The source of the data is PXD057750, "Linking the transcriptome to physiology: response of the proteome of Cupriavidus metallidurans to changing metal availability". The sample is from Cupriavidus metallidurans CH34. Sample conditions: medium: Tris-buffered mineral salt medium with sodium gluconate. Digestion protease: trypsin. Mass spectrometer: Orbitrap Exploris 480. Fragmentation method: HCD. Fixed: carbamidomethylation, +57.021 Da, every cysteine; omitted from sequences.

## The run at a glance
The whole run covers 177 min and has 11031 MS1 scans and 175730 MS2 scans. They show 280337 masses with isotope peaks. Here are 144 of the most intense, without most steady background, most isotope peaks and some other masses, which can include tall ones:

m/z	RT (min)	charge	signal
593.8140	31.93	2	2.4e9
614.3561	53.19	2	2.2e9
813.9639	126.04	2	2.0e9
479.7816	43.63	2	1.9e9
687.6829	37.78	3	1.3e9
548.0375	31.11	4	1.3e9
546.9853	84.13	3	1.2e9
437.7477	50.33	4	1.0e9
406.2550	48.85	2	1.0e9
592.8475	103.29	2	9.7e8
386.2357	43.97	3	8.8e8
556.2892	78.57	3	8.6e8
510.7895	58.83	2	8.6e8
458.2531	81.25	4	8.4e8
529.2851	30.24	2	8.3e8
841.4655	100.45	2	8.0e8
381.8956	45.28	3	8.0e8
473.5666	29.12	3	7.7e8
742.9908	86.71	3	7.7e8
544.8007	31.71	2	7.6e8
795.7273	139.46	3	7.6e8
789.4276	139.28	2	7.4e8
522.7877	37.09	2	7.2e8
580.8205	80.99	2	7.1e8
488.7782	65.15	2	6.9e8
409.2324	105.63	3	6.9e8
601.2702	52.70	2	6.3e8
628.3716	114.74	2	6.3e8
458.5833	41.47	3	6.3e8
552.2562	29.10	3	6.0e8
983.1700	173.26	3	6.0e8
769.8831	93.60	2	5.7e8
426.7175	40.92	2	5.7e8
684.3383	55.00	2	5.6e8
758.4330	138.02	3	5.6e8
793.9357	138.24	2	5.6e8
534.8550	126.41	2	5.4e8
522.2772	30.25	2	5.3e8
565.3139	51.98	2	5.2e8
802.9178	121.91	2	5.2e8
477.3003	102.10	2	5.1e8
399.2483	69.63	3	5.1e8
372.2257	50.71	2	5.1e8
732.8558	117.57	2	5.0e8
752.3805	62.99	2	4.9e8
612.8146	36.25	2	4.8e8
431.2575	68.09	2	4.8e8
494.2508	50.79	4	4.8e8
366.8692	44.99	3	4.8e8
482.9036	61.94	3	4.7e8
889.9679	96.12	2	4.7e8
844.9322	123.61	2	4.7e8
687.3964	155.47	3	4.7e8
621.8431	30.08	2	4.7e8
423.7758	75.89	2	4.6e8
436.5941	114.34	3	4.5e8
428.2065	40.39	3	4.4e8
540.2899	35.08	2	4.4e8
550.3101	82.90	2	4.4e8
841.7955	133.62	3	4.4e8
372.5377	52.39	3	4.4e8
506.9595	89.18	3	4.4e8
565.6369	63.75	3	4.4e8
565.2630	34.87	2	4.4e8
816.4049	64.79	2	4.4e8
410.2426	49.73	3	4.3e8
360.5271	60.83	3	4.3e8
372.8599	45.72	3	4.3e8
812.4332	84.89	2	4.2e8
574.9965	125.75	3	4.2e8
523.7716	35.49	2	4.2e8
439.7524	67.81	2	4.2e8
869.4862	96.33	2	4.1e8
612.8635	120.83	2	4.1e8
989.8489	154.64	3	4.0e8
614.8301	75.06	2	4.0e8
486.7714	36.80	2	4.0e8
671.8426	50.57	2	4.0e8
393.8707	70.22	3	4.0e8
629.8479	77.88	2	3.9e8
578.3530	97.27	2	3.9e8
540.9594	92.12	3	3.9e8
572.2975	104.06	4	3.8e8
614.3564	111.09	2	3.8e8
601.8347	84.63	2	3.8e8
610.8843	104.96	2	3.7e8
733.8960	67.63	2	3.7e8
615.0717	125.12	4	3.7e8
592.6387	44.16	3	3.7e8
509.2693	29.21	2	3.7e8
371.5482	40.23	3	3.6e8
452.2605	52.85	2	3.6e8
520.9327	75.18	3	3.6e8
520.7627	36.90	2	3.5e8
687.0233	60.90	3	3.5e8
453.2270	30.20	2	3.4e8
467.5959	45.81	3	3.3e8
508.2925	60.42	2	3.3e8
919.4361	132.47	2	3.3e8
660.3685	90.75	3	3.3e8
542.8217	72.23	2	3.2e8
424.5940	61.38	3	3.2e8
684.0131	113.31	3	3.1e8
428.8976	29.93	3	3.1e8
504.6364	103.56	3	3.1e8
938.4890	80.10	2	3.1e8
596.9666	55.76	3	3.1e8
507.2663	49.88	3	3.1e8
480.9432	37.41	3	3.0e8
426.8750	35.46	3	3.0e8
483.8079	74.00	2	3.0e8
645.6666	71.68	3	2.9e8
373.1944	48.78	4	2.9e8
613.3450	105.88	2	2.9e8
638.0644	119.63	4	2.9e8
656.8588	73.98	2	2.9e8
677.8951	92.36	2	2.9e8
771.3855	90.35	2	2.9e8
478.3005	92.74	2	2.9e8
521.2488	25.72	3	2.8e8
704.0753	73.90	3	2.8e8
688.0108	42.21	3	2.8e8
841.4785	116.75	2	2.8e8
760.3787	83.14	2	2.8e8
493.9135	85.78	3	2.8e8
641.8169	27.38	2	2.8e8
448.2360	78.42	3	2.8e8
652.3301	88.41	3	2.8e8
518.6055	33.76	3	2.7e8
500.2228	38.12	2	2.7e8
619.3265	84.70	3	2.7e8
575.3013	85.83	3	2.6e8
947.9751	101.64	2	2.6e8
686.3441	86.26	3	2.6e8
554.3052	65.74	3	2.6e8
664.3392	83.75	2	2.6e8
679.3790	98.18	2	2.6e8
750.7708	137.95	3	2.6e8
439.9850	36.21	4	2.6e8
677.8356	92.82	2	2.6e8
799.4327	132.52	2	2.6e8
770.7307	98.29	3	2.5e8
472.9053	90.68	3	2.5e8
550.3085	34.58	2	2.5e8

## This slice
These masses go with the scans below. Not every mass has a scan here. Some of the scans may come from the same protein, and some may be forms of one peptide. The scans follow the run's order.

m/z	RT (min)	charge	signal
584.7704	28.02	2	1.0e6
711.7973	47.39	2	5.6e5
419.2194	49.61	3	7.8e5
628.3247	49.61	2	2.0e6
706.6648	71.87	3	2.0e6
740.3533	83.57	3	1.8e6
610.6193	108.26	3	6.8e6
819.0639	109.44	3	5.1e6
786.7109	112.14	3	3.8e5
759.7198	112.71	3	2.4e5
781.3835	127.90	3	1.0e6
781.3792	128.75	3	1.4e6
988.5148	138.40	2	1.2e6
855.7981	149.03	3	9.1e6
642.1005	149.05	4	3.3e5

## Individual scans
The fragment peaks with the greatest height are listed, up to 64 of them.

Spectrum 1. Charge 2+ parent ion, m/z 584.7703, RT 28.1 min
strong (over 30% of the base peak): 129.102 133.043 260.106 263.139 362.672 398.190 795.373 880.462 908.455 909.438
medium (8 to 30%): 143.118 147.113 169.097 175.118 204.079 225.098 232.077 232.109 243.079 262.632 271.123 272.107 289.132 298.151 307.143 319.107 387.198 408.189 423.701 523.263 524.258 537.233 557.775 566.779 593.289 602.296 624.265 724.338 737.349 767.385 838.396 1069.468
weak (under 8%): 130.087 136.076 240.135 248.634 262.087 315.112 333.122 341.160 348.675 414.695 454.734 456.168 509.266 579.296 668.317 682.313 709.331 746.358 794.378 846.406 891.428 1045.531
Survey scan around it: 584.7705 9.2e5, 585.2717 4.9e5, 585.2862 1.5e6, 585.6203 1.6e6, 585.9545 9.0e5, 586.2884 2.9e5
Marked peaks: y1 +K at 147.113, y2 +C at 307.143, y3 +T at 408.189, y4 +E at 537.233, y5 +S at 624.265, y6 +L at 737.349, y7 +T at 838.396, y8 +A at 909.438, y9 +C at 1069.468, b2 +VC at 260.106, y1-H2O at 129.102, y1-NH3 at 130.087, y2-H2O at 289.132, y8-H2O at 891.428, a2 at 232.109, internal-CAT-H2O at 315.112, internal-CAT at 333.122, imm(C(cam)) at 133.043
Matches:
1. VCATLSETCK, probability 0.99
Source protein: PLP-dependent aminotransferase, UDP-4-amino-4-deoxy-L-arabinose--oxoglutarate aminotransferase (arnB, Q1LEH5)

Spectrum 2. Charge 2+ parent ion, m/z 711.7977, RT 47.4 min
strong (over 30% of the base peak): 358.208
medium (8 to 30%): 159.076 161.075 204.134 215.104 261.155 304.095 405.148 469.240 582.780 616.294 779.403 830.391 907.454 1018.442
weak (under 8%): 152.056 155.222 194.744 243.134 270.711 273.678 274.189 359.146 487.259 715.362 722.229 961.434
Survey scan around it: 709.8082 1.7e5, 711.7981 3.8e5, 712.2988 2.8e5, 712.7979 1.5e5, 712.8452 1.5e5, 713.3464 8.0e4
Marked peaks: y2 +GK at 204.134, y3 +G at 261.155, y4 +P at 358.208, y5 +E at 487.259, y6 +E at 616.294, y7 +V at 715.362, y8 +D at 830.391, y9 +M at 961.434, y10 +G at 1018.442, b2 +TG at 159.076, b4 +MD at 405.148, y5-H2O at 469.240, internal-DV at 215.104, internal-GMD at 304.095
Matches:
1. TGMDGMDVEEPGGK, probability 0.99
Source protein: PLP-dependent aminotransferase, UDP-4-amino-4-deoxy-L-arabinose--oxoglutarate aminotransferase (arnB, Q1LEH5)

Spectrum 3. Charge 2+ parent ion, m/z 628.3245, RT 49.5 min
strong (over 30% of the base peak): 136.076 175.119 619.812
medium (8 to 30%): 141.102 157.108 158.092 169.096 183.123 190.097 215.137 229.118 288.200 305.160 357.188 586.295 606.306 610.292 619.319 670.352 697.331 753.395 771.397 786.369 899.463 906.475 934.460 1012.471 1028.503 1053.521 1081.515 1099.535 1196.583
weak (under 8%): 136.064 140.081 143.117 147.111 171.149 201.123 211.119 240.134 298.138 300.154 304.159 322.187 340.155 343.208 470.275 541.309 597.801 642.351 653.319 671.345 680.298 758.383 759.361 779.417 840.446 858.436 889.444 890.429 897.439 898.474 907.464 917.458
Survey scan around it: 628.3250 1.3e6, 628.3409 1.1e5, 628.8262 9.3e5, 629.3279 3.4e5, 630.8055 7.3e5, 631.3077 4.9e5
Marked peaks: y1 +R at 175.119, y2 +F at 322.187, y4 +TY at 586.295, y6 +AE at 786.369, y7 +L at 899.463, y8 +E at 1028.503, y9 +A at 1099.535, b3 +RAE at 357.188, b4 +L at 470.275, b5 +A at 541.309, b6 +E at 670.352, b7 +T at 771.397, b8 +Y at 934.460, y1-H2O at 157.108, y1-NH3 at 158.092, y2-NH3 at 305.160, y5-H2O at 697.331, b2-NH3 at 211.119, b6-NH3 at 653.319, b7-H2O at 753.395, a6 at 642.351, precursor-H2O++ at 619.319, precursor-NH3++ at 619.812, imm(Y) at 136.076
Matches:
1. RAELAETYFR, probability 0.99
Source protein: PLP-dependent aminotransferase, UDP-4-amino-4-deoxy-L-arabinose--oxoglutarate aminotransferase (arnB, Q1LEH5)

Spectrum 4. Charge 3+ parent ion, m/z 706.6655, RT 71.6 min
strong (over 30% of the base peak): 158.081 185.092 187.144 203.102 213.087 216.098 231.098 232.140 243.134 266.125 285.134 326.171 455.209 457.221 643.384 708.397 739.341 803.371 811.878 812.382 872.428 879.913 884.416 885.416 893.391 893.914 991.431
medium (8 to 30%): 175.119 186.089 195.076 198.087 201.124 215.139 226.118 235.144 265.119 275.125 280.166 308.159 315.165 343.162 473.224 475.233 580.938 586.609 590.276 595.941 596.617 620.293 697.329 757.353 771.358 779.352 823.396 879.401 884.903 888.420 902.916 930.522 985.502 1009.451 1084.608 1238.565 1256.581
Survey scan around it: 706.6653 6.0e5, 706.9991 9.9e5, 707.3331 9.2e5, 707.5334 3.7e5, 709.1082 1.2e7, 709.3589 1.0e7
Marked peaks: none made
Matches: no peptide assigned

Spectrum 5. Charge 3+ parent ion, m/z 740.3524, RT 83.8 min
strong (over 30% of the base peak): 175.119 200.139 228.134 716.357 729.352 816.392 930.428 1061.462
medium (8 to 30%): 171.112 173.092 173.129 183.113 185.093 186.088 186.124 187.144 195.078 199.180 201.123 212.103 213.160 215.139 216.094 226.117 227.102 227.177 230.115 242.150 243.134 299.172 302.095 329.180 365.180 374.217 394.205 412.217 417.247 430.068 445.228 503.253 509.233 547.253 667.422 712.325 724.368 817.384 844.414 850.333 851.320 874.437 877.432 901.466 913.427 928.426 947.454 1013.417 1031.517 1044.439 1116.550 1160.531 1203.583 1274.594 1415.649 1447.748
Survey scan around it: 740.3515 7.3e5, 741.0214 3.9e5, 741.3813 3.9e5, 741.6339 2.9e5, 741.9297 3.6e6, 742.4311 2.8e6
Marked peaks: y1 +R at 175.119, y3 +AQ at 374.217, y4 +E at 503.253, y6 +PE at 729.352, y6++ at 365.180, y7 +S at 816.392, y8 +N at 930.428, y9 +M at 1061.462, y10 +V at 1160.531, b2 +NI at 228.134, b3 +T at 329.180, y6-NH3 at 712.325, y9-NH3 at 1044.439, y12-H2O at 1415.649, b4-H2O at 412.217, b9-H2O at 928.426, a2 at 200.139, internal-SP at 185.093, internal-IT-CO at 187.144, internal-LV at 213.160, internal-IT at 215.139, internal-PE at 227.102, internal-IE at 243.134, internal-TTIE at 445.228
Matches:
1. NITTIEGGCLVMNSPEEAQR, probability 0.99
Source protein: PLP-dependent aminotransferase, UDP-4-amino-4-deoxy-L-arabinose--oxoglutarate aminotransferase (arnB, Q1LEH5)

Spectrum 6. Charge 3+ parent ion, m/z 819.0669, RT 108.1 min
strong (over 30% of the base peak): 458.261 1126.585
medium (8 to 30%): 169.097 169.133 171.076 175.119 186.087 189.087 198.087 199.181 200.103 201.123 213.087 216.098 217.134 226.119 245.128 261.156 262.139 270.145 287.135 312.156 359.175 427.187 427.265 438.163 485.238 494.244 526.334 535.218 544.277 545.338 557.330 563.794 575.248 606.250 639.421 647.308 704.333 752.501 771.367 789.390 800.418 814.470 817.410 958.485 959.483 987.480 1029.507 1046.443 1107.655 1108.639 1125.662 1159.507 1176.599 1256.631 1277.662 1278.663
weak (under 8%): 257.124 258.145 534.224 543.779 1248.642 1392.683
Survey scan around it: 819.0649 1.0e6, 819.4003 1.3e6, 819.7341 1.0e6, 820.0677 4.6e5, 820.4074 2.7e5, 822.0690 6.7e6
Marked peaks: none made
Matches: no reliable match
Part of the spectrum fits: KANIVIIGTGGTIAGAGAAATNTAAYQSAVVPVDK [z=4] - y2 at 262.139, b4 at 427.265, y4 at 458.261, b5 at 526.334, y5 at 557.330, b6 at 639.421, b7 at 752.501, y8 at 814.470, b12 at 1125.662

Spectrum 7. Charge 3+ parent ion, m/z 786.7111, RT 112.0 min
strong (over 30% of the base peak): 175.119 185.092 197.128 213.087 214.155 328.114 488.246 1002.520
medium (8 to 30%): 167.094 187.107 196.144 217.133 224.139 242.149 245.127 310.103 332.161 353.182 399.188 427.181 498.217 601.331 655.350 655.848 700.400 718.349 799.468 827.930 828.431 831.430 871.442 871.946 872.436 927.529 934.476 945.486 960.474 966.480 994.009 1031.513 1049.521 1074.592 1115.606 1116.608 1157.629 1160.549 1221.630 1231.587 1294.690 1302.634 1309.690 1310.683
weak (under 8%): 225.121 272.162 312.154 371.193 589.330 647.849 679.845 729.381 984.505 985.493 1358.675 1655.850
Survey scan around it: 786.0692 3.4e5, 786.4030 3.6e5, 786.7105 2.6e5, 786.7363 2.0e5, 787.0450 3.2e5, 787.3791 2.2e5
Marked peaks: y1 +R at 175.119, y4 +PTD at 488.246, y5 +L at 601.331, y6 +V at 700.400, y7 +V at 799.468, y8 +Q at 927.529, y9 +F at 1074.592, y10 +M[Oxidation] at 1221.630, y11 +H at 1358.675, y11++ at 679.845, y16++ at 966.480, b2 +DP at 213.087, b3 +D at 328.114, b4 +V at 427.181, b5 +A at 498.217, y10-CH4SO at 1157.629, y11-CH4SO at 1294.690, y11-CH4SO++ at 647.849, y16-CH4SO++ at 934.476, b3-H2O at 310.103, a2 at 185.092, a4 at 399.188, internal-VAT at 272.162, internal-PDV at 312.154
Matches:
1. DPDVATTNWHM[Oxidation]FQVVLPTDR, probability 0.99
Source protein: PLP-dependent aminotransferase, UDP-4-amino-4-deoxy-L-arabinose--oxoglutarate aminotransferase (arnB, Q1LEH5)

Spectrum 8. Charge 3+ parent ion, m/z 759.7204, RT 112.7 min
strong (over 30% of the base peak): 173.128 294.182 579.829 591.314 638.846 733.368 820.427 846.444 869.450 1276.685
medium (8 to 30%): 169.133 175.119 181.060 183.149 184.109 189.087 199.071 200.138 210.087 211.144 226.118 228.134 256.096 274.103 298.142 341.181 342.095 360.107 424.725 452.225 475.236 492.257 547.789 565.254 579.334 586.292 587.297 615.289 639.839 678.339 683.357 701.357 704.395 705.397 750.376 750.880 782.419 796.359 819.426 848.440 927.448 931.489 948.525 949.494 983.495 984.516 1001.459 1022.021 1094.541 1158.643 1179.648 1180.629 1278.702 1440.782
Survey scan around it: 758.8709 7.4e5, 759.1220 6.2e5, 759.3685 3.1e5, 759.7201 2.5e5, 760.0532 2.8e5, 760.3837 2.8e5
Marked peaks: y1 +R at 175.119, y4 +TYF at 586.292, y5 +F at 733.368, y6 +L at 846.444, y7 +H at 983.495, y7++ at 492.257, y9 +PV at 1179.648, y10 +P at 1276.685, y10++ at 638.846, b3 +ESG at 274.103, b8 at 701.357, b10 +HY at 1001.459, y18-H2O++ at 1022.021, b2-H2O at 199.071, b3-H2O at 256.096, a2 at 189.087, internal-GIG at 228.134, internal-PPV at 294.182
Matches:
1. ESGIGTGVHYPPVHLFTYFR, probability 0.90
Source protein: PLP-dependent aminotransferase, UDP-4-amino-4-deoxy-L-arabinose--oxoglutarate aminotransferase (arnB, Q1LEH5)

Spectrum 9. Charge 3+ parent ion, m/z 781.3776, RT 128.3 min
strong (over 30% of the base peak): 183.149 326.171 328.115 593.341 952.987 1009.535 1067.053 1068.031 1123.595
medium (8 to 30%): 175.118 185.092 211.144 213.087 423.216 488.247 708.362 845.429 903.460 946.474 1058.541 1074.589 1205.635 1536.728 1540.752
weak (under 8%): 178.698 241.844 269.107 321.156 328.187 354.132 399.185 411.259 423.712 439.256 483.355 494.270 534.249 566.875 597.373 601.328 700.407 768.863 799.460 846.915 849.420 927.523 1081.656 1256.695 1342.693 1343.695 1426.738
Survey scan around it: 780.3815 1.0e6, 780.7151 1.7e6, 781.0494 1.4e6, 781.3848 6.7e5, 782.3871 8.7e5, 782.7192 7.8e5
Relative to scan 7, this peptide measures about 16.00 Da lighter. Recurring here: scan 7's b3, y1, y4, y5, y6, y7, y8 and y9. Shifted by that mass: scan 7's y10 to 1205.635, y11 to 1342.693.
Marked peaks: y1 +R at 175.118, y4 +PTD at 488.247, y5 +L at 601.328, y6 +V at 700.407, y7 +V at 799.460, y8 +Q at 927.523, y9 +F at 1074.589, y10 +M at 1205.635, y11 +H at 1342.693, b2 +DP at 213.087, b3 +D at 328.115, a2 at 185.092, y11 isotope at 1343.695
Matches:
1. DPDVATTNWHMFQVVLPTDR, probability 0.99
Source protein: PLP-dependent aminotransferase, UDP-4-amino-4-deoxy-L-arabinose--oxoglutarate aminotransferase (arnB, Q1LEH5)

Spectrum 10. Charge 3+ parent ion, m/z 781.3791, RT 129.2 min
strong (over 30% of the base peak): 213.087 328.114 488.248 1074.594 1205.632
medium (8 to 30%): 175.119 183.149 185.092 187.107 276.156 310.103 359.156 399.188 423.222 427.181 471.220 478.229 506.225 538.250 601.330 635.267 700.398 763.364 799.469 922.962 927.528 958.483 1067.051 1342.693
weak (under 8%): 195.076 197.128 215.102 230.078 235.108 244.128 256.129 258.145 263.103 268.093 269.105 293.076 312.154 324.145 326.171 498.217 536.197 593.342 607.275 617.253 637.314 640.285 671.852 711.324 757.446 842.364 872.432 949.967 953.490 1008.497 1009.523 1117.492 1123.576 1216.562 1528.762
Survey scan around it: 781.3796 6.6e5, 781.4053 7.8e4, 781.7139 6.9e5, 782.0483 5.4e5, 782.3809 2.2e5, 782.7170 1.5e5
Same precursor as scan 9. Recurring here: that scan's y4, y5, y6, y7, y8, y9, y10 and y11.
Marked peaks: y1 +R at 175.119, y4 +PTD at 488.248, y5 +L at 601.330, y6 +V at 700.398, y7 +V at 799.469, y8 +Q at 927.528, y9 +F at 1074.594, y10 +M at 1205.632, y11 +H at 1342.693, y11++ at 671.852, y12 +W at 1528.762, y14++ +TN at 872.432, y15++ +T at 922.962, y16++ +A at 958.483, b2 +DP at 213.087, b3 +D at 328.114, b4 +V at 427.181, b5 +A at 498.217, y4-NH3 at 471.220, y16-NH3++ at 949.967, b2-H2O at 195.076, b3-H2O at 310.103, a2 at 185.092, a4 at 399.188, internal-DV-CO at 187.107, internal-DV at 215.102, internal-HM at 269.105, internal-PDV at 312.154, internal-WH at 324.145
Matches:
1. DPDVATTNWHMFQVVLPTDR, probability 0.99
Source protein: PLP-dependent aminotransferase, UDP-4-amino-4-deoxy-L-arabinose--oxoglutarate aminotransferase (arnB, Q1LEH5)

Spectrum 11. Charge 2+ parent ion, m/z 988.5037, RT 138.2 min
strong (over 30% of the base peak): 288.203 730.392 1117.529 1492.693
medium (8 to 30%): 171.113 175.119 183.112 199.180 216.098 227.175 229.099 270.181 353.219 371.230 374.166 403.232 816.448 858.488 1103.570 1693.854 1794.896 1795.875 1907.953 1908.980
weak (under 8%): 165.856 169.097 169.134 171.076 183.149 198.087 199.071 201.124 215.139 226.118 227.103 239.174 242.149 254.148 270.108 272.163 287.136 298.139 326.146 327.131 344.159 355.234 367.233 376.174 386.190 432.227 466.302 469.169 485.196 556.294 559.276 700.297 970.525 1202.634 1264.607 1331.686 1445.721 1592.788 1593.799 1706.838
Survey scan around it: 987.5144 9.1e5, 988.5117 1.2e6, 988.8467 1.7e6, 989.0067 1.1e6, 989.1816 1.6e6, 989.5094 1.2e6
Marked peaks: y1 +R at 175.119, y3 +VE at 403.232, y10 at 1117.529, y10++ at 559.276, y11 +F at 1264.607, y13 +PM at 1492.693, y15 +TL at 1706.838, b2 +GI at 171.113, b3 +V at 270.181, b4 +T at 371.230, y2-NH3 at 287.136, b4-H2O at 353.219, b5-H2O at 466.302
Matches:
1. GIVTLPMFPAMQTADVER, probability 0.90
Source protein: PLP-dependent aminotransferase, UDP-4-amino-4-deoxy-L-arabinose--oxoglutarate aminotransferase (arnB, Q1LEH5)
Likely also present: LIQSQSTNAILTTFNEVNMKPVMDLR [z=3] - b2 at 227.175, y2 at 288.203, b3 at 355.234, y6 at 730.392, y7 at 858.488, y9 at 1103.570, y10 at 1202.634, y11 at 1331.686, y12 at 1445.721, y13 at 1592.788, y14 at 1693.854, y15 at 1794.896

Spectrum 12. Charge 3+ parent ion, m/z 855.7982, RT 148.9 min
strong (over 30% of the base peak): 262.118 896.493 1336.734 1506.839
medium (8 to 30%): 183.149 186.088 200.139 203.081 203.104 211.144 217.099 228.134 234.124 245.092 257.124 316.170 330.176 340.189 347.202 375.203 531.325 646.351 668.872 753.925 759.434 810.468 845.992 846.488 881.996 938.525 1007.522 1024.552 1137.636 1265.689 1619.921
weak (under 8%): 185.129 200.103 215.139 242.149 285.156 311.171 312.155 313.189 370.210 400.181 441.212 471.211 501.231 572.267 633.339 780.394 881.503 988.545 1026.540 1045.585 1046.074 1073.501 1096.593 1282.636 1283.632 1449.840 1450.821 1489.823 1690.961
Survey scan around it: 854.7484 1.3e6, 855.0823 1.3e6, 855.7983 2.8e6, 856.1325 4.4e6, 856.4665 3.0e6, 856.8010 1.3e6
Marked peaks: y3 +TAR at 347.202, y5 +AI at 531.325, y6 +D at 646.351, y7 +L at 759.434, y8 +H at 896.493, y9 +Q at 1024.552, y10 +L at 1137.636, y11 +Q at 1265.689, y12 +A at 1336.734, y12++ at 668.872, y14 +GL at 1506.839, y14++ at 753.925, y15 +I at 1619.921, y15++ at 810.468, y16 +A at 1690.961, y16++ at 845.992, y17++ +A at 881.503, y18++ +N at 938.525, b2 +FN at 262.118, b3 +L at 375.203, y3-NH3 at 330.176, y9-NH3 at 1007.522, y14-NH3 at 1489.823, b2-NH3 at 245.092, a2 at 234.124, internal-AI at 185.129, internal-NA at 186.088, internal-AQ at 200.103, internal-NL-CO at 200.139, internal-LT at 215.139, internal-NL at 228.134, internal-QL at 242.149, internal-NAA at 257.124, internal-VNA at 285.156, internal-LAQ at 313.189, internal-QLQ at 370.210, internal-DVNA at 400.181, y16++ isotope at 846.488
Matches:
1. FNLTDVNAAIGLAQLQHLDAITAR, probability 0.99
Source protein: PLP-dependent aminotransferase, UDP-4-amino-4-deoxy-L-arabinose--oxoglutarate aminotransferase (arnB, Q1LEH5)

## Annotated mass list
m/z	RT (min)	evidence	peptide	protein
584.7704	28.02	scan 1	VCATLSETCK	arnB
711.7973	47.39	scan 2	TGMDGMDVEEPGGK	arnB
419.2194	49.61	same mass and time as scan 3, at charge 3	RAELAETYFR	arnB
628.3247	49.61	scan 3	RAELAETYFR	arnB
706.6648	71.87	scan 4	not assigned	-
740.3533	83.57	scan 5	NITTIEGGCLVMNSPEEAQR	arnB
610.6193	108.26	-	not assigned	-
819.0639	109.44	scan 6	not assigned	-
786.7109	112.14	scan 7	DPDVATTNWHM[Oxidation]FQVVLPTDR	arnB
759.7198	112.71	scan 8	ESGIGTGVHYPPVHLFTYFR	arnB
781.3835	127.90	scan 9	DPDVATTNWHMFQVVLPTDR	arnB
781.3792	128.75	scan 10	DPDVATTNWHMFQVVLPTDR	arnB
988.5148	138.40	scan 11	GIVTLPMFPAMQTADVER	arnB
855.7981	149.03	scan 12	FNLTDVNAAIGLAQLQHLDAITAR	arnB
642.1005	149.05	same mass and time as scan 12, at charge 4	FNLTDVNAAIGLAQLQHLDAITAR	arnB

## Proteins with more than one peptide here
- Scans 1, 2, 3, 5, 7, 8, 9, 10, 11 and 12: 8 peptides of PLP-dependent aminotransferase, UDP-4-amino-4-deoxy-L-arabinose--oxoglutarate aminotransferase (arnB, Q1LEH5). These scans cover residues 189-208, 220-267, 286-305, 323-342 and 360-387 of its 391 residues.